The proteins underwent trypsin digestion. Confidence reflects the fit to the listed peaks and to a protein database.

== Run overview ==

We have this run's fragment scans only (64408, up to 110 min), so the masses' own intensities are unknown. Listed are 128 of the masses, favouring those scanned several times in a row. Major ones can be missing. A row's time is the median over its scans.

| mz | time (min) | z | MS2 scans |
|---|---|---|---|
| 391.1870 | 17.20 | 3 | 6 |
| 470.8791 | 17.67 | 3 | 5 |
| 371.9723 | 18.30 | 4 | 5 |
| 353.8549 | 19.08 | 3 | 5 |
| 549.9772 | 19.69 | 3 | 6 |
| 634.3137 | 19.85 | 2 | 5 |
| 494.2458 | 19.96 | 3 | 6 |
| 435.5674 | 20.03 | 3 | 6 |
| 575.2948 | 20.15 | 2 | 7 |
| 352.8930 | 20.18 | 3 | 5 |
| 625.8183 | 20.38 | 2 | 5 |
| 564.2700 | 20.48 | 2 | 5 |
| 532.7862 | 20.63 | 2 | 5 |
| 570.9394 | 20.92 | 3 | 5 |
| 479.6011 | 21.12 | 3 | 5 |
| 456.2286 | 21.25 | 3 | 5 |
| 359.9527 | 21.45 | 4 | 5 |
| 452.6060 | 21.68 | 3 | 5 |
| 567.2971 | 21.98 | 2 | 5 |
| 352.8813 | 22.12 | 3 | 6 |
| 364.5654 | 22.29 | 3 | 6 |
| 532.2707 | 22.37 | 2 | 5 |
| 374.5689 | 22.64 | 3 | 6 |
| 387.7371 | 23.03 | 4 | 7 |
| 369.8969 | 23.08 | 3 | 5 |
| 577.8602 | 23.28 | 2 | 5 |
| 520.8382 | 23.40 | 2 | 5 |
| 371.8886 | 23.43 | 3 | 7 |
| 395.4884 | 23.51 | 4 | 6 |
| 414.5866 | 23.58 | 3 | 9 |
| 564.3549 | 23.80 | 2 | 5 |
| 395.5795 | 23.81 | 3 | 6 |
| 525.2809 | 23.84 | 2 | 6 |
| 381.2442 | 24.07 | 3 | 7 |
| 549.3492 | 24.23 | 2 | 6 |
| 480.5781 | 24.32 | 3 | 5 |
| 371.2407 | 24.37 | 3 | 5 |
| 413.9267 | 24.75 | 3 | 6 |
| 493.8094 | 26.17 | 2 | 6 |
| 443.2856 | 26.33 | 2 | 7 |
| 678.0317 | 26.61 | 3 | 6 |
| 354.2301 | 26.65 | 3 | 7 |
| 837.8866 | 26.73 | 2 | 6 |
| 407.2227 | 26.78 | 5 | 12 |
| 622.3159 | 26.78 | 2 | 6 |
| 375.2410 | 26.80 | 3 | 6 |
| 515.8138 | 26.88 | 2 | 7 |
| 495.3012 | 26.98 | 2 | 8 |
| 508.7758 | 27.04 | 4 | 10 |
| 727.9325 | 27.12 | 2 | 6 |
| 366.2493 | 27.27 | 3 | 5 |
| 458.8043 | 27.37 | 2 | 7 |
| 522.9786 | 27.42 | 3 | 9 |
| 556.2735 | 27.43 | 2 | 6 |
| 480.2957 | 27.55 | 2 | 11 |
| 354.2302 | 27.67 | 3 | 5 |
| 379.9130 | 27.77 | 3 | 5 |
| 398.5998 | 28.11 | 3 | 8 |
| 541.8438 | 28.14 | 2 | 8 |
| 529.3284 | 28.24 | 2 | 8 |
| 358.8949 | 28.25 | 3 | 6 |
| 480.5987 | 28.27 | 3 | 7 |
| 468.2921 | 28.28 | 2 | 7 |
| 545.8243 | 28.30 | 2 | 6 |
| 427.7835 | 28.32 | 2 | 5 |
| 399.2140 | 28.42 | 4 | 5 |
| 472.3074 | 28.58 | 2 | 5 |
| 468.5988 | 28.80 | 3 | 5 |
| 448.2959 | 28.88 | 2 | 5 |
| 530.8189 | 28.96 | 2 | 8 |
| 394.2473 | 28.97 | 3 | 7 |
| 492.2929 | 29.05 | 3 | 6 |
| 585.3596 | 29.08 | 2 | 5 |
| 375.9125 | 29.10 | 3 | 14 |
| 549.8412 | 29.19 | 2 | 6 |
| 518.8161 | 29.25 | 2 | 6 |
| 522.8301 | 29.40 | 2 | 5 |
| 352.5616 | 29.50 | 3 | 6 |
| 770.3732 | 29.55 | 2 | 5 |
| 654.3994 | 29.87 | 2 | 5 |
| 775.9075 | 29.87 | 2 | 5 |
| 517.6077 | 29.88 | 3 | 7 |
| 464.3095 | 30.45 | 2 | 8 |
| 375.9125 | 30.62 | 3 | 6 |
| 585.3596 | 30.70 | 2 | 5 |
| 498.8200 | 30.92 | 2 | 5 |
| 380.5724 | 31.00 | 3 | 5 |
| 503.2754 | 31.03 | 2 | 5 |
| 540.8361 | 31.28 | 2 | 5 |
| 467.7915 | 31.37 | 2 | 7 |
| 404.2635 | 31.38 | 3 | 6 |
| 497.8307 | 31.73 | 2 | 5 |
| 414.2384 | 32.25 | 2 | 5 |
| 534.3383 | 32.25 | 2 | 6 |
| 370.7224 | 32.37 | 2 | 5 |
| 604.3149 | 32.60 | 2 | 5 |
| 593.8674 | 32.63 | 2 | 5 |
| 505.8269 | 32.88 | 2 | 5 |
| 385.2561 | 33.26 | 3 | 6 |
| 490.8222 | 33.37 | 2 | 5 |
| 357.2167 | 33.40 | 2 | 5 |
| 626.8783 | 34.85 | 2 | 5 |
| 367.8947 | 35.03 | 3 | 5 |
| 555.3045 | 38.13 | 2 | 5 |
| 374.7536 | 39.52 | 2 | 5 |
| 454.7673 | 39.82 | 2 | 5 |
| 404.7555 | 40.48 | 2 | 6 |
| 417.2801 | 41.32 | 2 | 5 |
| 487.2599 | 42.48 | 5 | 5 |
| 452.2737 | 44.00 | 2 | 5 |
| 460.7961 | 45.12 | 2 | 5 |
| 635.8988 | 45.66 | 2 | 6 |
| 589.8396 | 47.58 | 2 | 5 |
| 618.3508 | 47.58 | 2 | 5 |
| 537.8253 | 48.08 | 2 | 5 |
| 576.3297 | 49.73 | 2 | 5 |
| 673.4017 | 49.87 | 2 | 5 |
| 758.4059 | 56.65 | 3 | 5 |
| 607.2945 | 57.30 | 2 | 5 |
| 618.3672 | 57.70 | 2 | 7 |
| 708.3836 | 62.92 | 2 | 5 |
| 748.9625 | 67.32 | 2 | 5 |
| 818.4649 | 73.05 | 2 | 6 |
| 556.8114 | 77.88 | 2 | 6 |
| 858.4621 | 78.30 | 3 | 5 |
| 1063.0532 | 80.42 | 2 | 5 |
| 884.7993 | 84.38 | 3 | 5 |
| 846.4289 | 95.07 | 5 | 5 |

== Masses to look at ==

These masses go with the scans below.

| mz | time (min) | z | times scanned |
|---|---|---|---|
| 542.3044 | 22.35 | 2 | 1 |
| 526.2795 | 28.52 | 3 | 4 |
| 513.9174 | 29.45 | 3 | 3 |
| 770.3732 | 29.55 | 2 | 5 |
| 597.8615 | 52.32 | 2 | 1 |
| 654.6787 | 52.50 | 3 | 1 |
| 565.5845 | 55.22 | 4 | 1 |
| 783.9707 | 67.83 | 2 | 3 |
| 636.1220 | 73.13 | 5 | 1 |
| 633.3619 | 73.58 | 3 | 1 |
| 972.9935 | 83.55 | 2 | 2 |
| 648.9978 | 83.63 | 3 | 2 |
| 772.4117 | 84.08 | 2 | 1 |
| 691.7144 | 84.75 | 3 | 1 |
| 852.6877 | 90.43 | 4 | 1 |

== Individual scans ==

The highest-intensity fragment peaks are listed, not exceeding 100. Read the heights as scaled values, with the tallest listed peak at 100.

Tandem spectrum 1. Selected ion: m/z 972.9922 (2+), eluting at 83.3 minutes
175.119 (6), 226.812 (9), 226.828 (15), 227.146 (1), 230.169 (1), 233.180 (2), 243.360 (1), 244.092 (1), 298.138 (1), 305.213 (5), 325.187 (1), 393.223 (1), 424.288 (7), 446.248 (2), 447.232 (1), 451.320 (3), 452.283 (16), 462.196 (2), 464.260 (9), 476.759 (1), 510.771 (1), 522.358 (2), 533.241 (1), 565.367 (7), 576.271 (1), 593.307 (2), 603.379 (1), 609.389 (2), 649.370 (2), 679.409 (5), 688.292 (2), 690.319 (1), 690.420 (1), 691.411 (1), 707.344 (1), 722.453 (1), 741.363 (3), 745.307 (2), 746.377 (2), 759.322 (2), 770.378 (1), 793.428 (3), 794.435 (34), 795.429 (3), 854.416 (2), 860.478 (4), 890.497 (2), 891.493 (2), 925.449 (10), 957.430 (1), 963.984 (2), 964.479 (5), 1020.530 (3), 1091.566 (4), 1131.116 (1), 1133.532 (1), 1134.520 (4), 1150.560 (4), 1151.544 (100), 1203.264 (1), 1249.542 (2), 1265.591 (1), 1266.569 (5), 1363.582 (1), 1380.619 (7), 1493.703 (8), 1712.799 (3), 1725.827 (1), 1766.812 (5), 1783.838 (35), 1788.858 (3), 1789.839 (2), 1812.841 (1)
Fragment annotation: 175.119 = y1 | 244.092 = int(NE) | 298.138 = int(PQ[+0.9840]A) | 305.213 = intact tag | 393.223 = y3 | 424.288 = a1 | 446.248 = y4-18 | 447.232 = y4-17 | 452.283 = b1 | 462.196 = int(Q[+0.9840]AFN) | 464.260 = y4 | 565.367 = b2 | 576.271 = y10^2 | 593.307 = y5 | 679.409 = b3 | 688.292 = int(PQ[+0.9840]AFNE) | 690.319 = y6-17 | 707.344 = y6 | 794.435 = b4 | 854.416 = y7 | 891.493 = b5 | 925.449 = y8 | 963.984 = prec-18^2 | 964.479 = prec-17^2 | 1020.530 = b6 | 1091.566 = b7 | 1133.532 = y10-18 | 1134.520 = y10-17 | 1151.544 = y10 | 1249.542 = y11-17 | 1266.569 = y11 | 1363.582 = y12-17 | 1380.619 = y12 | 1493.703 = y13
Candidate peptides:
* [+304.2071]-FLNDPQ[+0.9840]AFNEAFAR, almost certain

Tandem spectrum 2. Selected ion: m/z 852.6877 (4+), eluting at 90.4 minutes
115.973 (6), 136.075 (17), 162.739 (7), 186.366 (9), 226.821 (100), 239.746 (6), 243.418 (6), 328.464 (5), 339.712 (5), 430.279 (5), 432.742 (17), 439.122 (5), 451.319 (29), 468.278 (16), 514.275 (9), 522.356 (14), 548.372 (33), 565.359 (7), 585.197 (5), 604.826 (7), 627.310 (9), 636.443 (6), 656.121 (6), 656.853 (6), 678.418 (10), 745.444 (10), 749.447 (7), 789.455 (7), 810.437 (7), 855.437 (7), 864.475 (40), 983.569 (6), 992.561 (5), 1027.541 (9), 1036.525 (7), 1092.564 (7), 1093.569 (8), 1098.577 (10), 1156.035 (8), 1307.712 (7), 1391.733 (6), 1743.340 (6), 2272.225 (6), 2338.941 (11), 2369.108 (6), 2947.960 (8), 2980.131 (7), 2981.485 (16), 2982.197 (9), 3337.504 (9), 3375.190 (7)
Fragment annotation: 136.075 = imm Y | 451.319 = y1 | 468.278 = b1 | 548.372 = y2 | 678.418 = b3 | 749.447 = b4 | 810.437 = y4 | 864.475 = b5 | 1027.541 = b6 | 1098.577 = b7
Candidate peptides:
* [+304.2071]-YPLADYALTPDMAIVDANLVM[+15.9949]DM[+15.9949]PK[+304.2071], about even
* [+304.2071]-YPLADYALTPDM[+15.9949]AIVDANLVMDM[+15.9949]PK[+304.2071], less likely

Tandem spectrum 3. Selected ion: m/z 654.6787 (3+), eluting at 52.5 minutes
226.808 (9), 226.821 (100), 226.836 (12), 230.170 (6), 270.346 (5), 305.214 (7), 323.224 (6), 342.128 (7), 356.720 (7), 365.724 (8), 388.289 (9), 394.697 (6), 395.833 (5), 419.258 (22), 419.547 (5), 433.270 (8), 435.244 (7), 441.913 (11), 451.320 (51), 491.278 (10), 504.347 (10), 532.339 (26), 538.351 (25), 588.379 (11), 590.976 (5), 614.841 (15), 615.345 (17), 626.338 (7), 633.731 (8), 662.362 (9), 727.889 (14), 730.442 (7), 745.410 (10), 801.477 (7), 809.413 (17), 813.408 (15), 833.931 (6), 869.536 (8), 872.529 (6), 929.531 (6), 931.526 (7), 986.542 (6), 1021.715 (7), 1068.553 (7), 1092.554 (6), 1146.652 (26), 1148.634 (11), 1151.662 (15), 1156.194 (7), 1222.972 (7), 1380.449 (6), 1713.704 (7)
Fragment annotation: 305.214 = intact tag | 419.258 = b1 | 451.320 = y1 | 504.347 = a2 | 532.339 = b2 | 538.351 = y2 | 730.442 = b4 | 801.477 = b5 | 813.408 = y4 | 929.531 = b6
Candidate peptides:
* [+304.2071]-NLPTAQGYC[+57.0215]DSK[+304.2071], almost certain

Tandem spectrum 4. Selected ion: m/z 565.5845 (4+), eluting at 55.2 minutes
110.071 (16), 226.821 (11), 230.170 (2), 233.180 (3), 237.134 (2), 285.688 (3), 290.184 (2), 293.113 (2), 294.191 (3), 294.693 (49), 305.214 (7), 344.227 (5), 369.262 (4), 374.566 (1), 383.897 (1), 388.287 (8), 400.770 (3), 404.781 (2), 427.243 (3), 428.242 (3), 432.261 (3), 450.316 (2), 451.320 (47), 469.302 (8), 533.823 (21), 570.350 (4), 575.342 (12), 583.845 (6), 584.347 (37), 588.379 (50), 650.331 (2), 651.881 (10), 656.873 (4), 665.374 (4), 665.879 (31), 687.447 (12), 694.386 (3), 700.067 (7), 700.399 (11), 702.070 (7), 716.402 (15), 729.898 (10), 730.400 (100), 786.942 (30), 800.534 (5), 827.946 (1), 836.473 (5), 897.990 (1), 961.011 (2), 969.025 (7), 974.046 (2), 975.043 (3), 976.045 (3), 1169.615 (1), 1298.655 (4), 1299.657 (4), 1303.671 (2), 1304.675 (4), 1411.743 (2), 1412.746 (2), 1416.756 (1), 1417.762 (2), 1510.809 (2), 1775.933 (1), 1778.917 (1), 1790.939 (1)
Fragment annotation: 110.071 = imm H | 237.134 = int(VH) | 293.113 = int(YE) | 294.693 = y2^2 | 305.214 = intact tag | 344.227 = y3^2 | 369.262 = b1^2 | 400.770 = y4^2 | 404.781 = b2^2 | 451.320 = y1 | 469.302 = b3^2 | 533.823 = b4^2 | 575.342 = b5-18^2 | 584.347 = b5^2 | 588.379 = y2 | 656.873 = b6-18^2 | 665.879 = b6^2 | 687.447 = y3 | 730.400 = b7^2 | 786.942 = b8^2 | 800.534 = y4 | 836.473 = b9^2
Candidate peptides:
* [+304.2071]-K[+304.2071]AEETYELVHK[+304.2071], almost certain

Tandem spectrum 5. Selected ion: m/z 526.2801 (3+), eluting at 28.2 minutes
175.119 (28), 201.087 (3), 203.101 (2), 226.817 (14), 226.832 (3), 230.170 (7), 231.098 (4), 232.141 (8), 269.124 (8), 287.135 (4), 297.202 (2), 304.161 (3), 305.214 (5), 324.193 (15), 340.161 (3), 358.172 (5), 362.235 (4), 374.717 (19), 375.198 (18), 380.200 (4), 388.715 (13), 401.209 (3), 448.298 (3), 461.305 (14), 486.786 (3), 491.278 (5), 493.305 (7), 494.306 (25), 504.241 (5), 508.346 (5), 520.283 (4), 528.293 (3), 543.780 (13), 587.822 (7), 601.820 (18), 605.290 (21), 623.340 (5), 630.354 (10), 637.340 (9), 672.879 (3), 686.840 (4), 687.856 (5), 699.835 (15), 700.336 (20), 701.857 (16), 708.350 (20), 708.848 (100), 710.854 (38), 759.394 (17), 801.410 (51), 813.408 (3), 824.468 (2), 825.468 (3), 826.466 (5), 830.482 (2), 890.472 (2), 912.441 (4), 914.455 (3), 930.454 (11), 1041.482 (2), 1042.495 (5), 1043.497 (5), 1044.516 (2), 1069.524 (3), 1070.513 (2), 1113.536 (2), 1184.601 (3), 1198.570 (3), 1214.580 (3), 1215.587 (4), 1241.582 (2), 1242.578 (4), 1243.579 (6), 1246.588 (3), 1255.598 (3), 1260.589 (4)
Fragment annotation: 175.119 = y1 | 201.087 = int(EA) | 203.101 = int(TE-28) | 231.098 = int(TE) | 287.135 = y2-17 | 304.161 = y2 | 305.214 = intact tag | 324.193 = b3^2 | 358.172 = y3-17 | 362.235 = b1 | 375.198 = y3 | 380.200 = b4-17^2 | 388.715 = b4^2 | 401.209 = y7^2 | 491.278 = b2 | 504.241 = y4 | 528.293 = b7-18^2 | 543.780 = y9^2 | 601.820 = b8^2 | 605.290 = y5 | 630.354 = b3-17 | 637.340 = b9^2 | 701.857 = b10^2 | 759.394 = b4-17 | 801.410 = y7 | 912.441 = y8-18 | 930.454 = y8 | 1069.524 = y9-17 | 1198.570 = y10-17 | 1215.587 = y10
Candidate peptides:
* [+304.2071]-GEREPVTEAER, almost certain

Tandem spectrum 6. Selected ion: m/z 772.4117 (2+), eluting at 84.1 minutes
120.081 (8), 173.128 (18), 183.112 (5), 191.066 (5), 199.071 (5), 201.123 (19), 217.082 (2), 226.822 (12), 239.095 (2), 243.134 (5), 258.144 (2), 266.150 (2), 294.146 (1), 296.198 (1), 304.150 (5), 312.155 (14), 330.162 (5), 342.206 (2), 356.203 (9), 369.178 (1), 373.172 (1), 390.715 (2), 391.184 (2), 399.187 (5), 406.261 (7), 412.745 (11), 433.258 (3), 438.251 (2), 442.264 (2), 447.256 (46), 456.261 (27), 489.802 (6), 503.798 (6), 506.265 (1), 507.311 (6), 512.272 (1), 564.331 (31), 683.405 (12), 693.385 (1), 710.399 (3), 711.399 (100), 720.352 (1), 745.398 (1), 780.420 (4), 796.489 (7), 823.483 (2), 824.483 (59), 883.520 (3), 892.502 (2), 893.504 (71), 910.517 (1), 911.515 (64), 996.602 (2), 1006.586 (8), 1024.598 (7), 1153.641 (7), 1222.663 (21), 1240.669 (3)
Fragment annotation: 120.081 = imm F | 173.128 = int(IS-28) | 183.112 = int(IS-18) | 191.066 = y2 | 199.071 = int(ES-18) | 201.123 = int(IS) | 217.082 = int(ES) | 243.134 = int(IE) | 258.144 = int(SLG) | 304.150 = y3 | 373.172 = y4-18 | 391.184 = y4 | 406.261 = b1 | 507.311 = b2 | 564.331 = b3 | 683.405 = a4 | 693.385 = b4-18 | 711.399 = b4 | 796.489 = a5 | 824.483 = b5 | 883.520 = a6 | 893.504 = b6-18 | 911.515 = b6 | 996.602 = a7 | 1006.586 = b7-18 | 1024.598 = b7 | 1153.641 = b8 | 1222.663 = b9-18 | 1240.669 = b9
Candidate peptides:
* [+304.2071]-TTGFISIESLGD, almost certain

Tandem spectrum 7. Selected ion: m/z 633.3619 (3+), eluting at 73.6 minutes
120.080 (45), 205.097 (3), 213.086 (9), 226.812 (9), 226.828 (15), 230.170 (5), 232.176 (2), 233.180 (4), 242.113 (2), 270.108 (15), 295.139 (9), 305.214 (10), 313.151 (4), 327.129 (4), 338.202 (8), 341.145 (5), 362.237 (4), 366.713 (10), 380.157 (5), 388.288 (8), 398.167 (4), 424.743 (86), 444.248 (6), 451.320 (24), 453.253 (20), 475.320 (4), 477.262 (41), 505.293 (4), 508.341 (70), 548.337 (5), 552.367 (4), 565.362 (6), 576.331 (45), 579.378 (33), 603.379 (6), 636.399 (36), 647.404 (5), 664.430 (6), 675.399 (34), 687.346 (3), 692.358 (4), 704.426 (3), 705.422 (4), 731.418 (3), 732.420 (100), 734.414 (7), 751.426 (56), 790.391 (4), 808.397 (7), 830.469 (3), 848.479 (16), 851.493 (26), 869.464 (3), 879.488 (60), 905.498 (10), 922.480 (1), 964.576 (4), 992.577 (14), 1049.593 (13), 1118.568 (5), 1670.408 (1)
Fragment annotation: 120.080 = imm F | 205.097 = int(GF) | 213.086 = int(PN[+0.9840]) | 270.108 = int(GPN[+0.9840]) | 305.214 = intact tag | 327.129 = int(GPN[+0.9840]G) | 341.145 = int(PN[+0.9840]GA) | 362.237 = b1 | 398.167 = int(PN[+0.9840]GAG) | 424.743 = y6^2 | 451.320 = y1 | 453.253 = y7^2 | 477.262 = b2 | 508.341 = y2 | 548.337 = a3 | 576.331 = b3 | 579.378 = y3 | 636.399 = y4 | 647.404 = a4 | 675.399 = b4 | 704.426 = a5 | 732.420 = b5 | 751.426 = y5 | 848.479 = y6 | 851.493 = a6 | 879.488 = b6 | 905.498 = y7 | 964.576 = a7 | 992.577 = b7 | 1049.593 = b8
Candidate peptides:
* [+304.2071]-GDVVGFLGPN[+0.9840]GAGK[+304.2071] with an M+1 precursor, highly likely

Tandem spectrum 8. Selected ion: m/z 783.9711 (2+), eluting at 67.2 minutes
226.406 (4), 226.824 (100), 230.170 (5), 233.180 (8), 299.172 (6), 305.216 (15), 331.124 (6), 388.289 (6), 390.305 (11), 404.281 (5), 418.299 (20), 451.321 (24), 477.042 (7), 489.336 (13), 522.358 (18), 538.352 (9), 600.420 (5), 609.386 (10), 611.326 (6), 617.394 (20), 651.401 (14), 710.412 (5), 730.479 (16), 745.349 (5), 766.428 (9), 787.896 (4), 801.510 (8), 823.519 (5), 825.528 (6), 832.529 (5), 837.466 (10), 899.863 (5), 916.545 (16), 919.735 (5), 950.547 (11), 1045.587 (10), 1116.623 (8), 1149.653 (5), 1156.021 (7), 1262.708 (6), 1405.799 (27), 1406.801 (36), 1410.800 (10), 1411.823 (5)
Fragment annotation: 305.216 = intact tag | 390.305 = a1 | 418.299 = b1 | 451.321 = y1 | 489.336 = b2 | 522.358 = y2 | 617.394 = b3 | 651.401 = y3 | 730.479 = b4 | 766.428 = y4 | 801.510 = b5 | 837.466 = y5 | 916.545 = b6 | 950.547 = y6 | 1045.587 = b7 | 1116.623 = b8 | 1149.653 = y8
Candidate peptides:
* [+304.2071]-LAQLADEAK[+304.2071], almost certain

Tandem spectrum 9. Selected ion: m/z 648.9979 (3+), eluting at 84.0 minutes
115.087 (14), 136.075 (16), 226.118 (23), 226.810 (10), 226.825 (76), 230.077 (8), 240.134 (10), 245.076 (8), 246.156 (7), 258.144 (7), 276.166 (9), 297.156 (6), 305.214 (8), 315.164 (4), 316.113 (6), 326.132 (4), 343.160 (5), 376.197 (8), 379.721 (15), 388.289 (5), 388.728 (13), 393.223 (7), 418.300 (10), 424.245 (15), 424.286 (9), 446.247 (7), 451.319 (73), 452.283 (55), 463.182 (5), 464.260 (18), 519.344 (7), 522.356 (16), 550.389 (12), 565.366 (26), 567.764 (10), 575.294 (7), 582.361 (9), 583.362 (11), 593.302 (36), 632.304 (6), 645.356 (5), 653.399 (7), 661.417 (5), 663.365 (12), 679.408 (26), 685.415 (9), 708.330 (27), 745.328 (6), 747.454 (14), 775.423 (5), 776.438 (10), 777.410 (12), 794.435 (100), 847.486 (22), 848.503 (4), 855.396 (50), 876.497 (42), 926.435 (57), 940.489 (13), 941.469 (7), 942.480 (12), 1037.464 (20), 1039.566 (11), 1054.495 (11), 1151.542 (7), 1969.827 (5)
Same neutral mass as scan 1, in a different charge state. A modification may sit on another residue here, which would move the fragments between the two sites. Recurring here: that scan's b1, b2, b3, b4, y3, y4, y5 and y10.
Fragment annotation: 226.118 = int(PQ) | 230.077 = int(ND) | 245.076 = int(N[+0.9840]E) | 246.156 = y2 | 297.156 = y5^2 | 305.214 = intact tag | 316.113 = int(N[+0.9840]EA) | 343.160 = int(LND) | 376.197 = y3-17 | 393.223 = y3 | 424.286 = a1 | 446.247 = y4-18 | 452.283 = b1 | 463.182 = int(AFN[+0.9840]E) | 464.260 = y4 | 565.366 = b2 | 567.764 = y10-17^2 | 575.294 = y5-18 | 593.302 = y5 | 679.408 = b3 | 708.330 = y6 | 777.410 = b4-17 | 794.435 = b4 | 855.396 = y7 | 926.435 = y8 | 1037.464 = y9-17 | 1054.495 = y9 | 1151.542 = y10
Candidate peptides:
* [+304.2071]-FLNDPQAFN[+0.9840]EAFAR, almost certain

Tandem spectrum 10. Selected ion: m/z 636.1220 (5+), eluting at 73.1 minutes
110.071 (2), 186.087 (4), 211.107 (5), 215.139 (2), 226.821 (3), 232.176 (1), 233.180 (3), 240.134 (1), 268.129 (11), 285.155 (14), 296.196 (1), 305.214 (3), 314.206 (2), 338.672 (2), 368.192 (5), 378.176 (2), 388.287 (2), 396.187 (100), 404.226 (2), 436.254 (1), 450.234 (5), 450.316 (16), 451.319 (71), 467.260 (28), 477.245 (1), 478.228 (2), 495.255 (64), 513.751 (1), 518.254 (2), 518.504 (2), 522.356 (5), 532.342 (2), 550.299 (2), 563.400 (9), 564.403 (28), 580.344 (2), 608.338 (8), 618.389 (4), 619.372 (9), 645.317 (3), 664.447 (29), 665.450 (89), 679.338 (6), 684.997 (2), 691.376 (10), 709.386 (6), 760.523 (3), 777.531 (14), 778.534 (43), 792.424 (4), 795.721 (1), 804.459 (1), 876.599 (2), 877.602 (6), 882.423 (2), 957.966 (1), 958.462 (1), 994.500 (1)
Fragment annotation: 110.071 = imm H | 305.214 = intact tag | 338.672 = y5^2 | 396.187 = y6^2 | 436.254 = b1 | 550.299 = b2 | 679.338 = b3 | 792.424 = b4 | 795.721 = y20^3 | 957.966 = y16-18^2 | 958.462 = y16-17^2 | 994.500 = b6
Candidate peptides:
* [+304.2071]-MNELMALHTGQSLEQIERDTERDR, highly likely

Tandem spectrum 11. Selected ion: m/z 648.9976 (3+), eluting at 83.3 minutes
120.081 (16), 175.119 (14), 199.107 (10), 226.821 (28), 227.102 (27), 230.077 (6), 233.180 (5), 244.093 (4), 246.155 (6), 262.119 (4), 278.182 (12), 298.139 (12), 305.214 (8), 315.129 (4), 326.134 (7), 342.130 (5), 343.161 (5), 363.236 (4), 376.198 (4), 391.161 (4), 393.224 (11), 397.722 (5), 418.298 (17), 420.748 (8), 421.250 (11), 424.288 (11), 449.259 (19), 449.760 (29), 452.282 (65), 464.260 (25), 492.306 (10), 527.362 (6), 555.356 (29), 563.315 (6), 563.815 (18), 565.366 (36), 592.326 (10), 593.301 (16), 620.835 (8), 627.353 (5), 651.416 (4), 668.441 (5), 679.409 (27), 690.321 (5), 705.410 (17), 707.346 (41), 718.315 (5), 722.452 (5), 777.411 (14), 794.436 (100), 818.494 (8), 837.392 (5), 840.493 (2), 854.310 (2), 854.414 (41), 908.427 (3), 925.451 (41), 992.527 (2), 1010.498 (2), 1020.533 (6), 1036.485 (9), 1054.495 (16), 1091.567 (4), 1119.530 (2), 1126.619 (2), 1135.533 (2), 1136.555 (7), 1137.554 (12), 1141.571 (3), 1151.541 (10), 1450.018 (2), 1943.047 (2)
Same precursor as scan 9. A modification may sit on another residue here, which would move the fragments between the two sites. Recurring here: that scan's b3, b4, y2, y3, y4, y5, y9 and y10.
Fragment annotation: 120.081 = imm F | 175.119 = y1 | 199.107 = int(PQ[+0.9840]-28) | 227.102 = int(PQ[+0.9840]) | 230.077 = int(ND) | 244.093 = int(NE) | 246.155 = y2 | 262.119 = int(FN) | 298.139 = int(PQ[+0.9840]A) | 305.214 = intact tag | 315.129 = int(NEA) | 342.130 = int(DPQ[+0.9840]) | 343.161 = int(LND) | 376.198 = y3-17 | 391.161 = int(FNE) | 393.224 = y3 | 424.288 = a1 | 452.282 = b1 | 464.260 = y4 | 565.366 = b2 | 593.301 = y5 | 651.416 = a3 | 679.409 = b3 | 690.321 = y6-17 | 707.346 = y6 | 777.411 = b4-17 | 794.436 = b4 | 837.392 = y7-17 | 854.414 = y7 | 908.427 = y8-17 | 925.451 = y8 | 1020.533 = b6 | 1036.485 = y9-18 | 1054.495 = y9 | 1091.567 = b7 | 1151.541 = y10
Candidate peptides:
* [+304.2071]-FLNDPQ[+0.9840]AFNEAFAR, almost certain

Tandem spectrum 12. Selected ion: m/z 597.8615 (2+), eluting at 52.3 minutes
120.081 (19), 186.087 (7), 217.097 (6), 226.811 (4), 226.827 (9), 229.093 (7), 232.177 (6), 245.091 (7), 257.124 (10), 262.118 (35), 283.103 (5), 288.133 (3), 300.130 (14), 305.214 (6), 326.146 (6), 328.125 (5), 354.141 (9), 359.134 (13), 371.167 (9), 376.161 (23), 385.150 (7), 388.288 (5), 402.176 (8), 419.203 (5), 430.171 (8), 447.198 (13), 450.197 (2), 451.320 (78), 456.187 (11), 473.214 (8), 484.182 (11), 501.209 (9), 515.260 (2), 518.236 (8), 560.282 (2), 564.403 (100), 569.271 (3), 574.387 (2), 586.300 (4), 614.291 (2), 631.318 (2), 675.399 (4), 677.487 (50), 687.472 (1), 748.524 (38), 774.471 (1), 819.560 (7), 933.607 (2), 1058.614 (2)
Fragment annotation: 120.081 = imm F | 186.087 = int(NA) | 229.093 = int(NN) | 245.091 = b2-17 | 257.124 = int(NAA) | 262.118 = b2 | 300.130 = int(NNA) | 305.214 = intact tag | 359.134 = b3-17 | 371.167 = int(NNAA) | 376.161 = b3 | 419.203 = a4 | 430.171 = b4-17 | 447.198 = b4 | 451.320 = y1 | 501.209 = b5-17 | 518.236 = b5 | 564.403 = y2 | 614.291 = b6-17 | 631.318 = b6 | 677.487 = y3 | 748.524 = y4 | 819.560 = y5 | 933.607 = y6
Candidate peptides:
* FNNAAIIK[+304.2071], almost certain

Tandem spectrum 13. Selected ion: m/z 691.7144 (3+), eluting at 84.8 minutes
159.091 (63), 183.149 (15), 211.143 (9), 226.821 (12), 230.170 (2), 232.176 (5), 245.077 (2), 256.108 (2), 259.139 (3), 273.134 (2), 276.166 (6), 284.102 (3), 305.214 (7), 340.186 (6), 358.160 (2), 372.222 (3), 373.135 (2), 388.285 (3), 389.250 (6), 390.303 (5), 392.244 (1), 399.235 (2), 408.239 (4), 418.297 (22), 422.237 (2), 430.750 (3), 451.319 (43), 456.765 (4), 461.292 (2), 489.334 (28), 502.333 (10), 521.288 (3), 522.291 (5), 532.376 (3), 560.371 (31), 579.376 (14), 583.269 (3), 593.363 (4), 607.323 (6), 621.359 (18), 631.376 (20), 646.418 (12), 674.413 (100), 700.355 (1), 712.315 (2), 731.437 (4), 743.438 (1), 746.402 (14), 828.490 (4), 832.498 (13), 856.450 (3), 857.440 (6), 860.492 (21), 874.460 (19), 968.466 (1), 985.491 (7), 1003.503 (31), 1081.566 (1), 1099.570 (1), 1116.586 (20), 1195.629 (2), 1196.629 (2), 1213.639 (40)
Fragment annotation: 159.091 = imm W | 183.149 = int(PL-28) | 211.143 = int(PL) | 245.077 = int(DE) | 259.139 = y2-17 | 276.166 = y2 | 305.214 = intact tag | 340.186 = int(PLE) | 358.160 = int(DEL) | 372.222 = y3-17 | 373.135 = int(EQD) | 389.250 = y3 | 390.303 = a1 | 418.297 = b1 | 489.334 = b2 | 502.333 = y4 | 532.376 = a3 | 560.371 = b3 | 583.269 = int(PLEQD) | 607.323 = y10^2 | 631.376 = y5 | 646.418 = a4 | 674.413 = b4 | 712.315 = int(PLEQDE) | 746.402 = y6 | 832.498 = a5 | 856.450 = y7-18 | 857.440 = y7-17 | 860.492 = b5 | 874.460 = y7 | 985.491 = y8-18 | 1003.503 = y8 | 1099.570 = y9-17 | 1116.586 = y9 | 1195.629 = y10-18 | 1196.629 = y10-18+i | 1213.639 = y10
Candidate peptides:
* [+304.2071]-LAANWPLEQDELLTR, almost certain

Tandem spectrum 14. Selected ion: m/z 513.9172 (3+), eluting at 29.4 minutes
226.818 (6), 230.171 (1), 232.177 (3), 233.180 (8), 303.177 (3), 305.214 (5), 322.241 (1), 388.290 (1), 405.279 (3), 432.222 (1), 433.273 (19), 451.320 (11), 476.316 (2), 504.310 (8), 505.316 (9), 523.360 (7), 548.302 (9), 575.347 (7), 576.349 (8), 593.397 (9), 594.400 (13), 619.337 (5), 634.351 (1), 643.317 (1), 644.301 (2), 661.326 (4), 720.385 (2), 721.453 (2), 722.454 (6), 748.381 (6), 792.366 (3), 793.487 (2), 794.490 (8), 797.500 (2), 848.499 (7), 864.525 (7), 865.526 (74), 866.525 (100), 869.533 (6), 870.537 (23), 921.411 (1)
Fragment annotation: 303.177 = y2 | 305.214 = intact tag | 405.279 = a1 | 432.222 = y3 | 433.273 = b1 | 548.302 = b2 | 619.337 = b3 | 643.317 = y5-18 | 644.301 = y5-17 | 661.326 = y5 | 720.385 = a4 | 748.381 = b4 | 792.366 = y6 | 921.411 = y7
Candidate peptides:
* [+304.2071]-QDAEMQTEQR, highly likely

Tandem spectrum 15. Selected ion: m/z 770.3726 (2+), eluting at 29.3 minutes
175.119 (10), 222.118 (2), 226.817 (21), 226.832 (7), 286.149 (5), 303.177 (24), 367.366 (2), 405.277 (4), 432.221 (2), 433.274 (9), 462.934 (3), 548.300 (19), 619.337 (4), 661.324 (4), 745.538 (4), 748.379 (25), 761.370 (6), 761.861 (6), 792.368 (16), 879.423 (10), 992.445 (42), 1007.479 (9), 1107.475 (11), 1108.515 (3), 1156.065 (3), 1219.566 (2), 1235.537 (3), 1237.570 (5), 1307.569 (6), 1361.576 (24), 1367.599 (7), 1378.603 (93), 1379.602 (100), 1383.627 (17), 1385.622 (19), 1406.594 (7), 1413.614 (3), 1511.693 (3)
Same neutral mass as scan 14, at another charge and at about the same time. Recurring here: that scan's b1, b2, b3, b4, y2, y3, y5 and y6.
Fragment annotation: 175.119 = y1 | 286.149 = y2-17 | 303.177 = y2 | 405.277 = a1 | 432.221 = y3 | 433.274 = b1 | 548.300 = b2 | 619.337 = b3 | 661.324 = y5 | 748.379 = b4 | 761.370 = prec-18^2 | 761.861 = prec-17^2 | 792.368 = y6 | 879.423 = b5 | 992.445 = y8 | 1007.479 = b6 | 1107.475 = y9 | 1219.566 = b8-18 | 1237.570 = b8
Candidate peptides:
* [+304.2071]-QDAEMQTEQR, almost certain

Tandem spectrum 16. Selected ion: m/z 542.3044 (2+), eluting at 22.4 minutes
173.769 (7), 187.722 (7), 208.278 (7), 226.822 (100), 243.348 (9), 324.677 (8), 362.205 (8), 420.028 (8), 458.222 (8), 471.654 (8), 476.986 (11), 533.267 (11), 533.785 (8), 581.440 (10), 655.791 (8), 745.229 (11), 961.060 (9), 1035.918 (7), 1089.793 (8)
Fragment annotation: -
Candidate peptides: no reliable match

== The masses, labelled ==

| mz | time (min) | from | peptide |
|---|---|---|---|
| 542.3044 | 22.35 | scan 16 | not assigned |
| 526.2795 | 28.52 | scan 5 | [+304.2071]-GEREPVTEAER |
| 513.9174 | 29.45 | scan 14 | [+304.2071]-QDAEMQTEQR |
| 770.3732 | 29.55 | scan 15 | [+304.2071]-QDAEMQTEQR |
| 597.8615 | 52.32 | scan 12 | FNNAAIIK[+304.2071] |
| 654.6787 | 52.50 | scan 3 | [+304.2071]-NLPTAQGYC[+57.0215]DSK[+304.2071] |
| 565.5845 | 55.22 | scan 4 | [+304.2071]-K[+304.2071]AEETYELVHK[+304.2071] |
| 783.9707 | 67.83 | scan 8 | [+304.2071]-LAQLADEAK[+304.2071] |
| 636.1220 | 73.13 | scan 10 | [+304.2071]-MNELMALHTGQSLEQIERDTERDR |
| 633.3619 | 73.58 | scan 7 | [+304.2071]-GDVVGFLGPN[+0.9840]GAGK[+304.2071] with an M+1 precursor |
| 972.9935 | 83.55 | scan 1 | [+304.2071]-FLNDPQ[+0.9840]AFNEAFAR |
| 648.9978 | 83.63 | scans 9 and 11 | [+304.2071]-FLNDPQAFN[+0.9840]EAFAR |
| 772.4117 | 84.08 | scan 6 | [+304.2071]-TTGFISIESLGD |
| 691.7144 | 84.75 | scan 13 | [+304.2071]-LAANWPLEQDELLTR |
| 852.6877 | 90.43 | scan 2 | [+304.2071]-YPLADYALTPDMAIVDANLVM[+15.9949]DM[+15.9949]PK[+304.2071] (site uncertain) |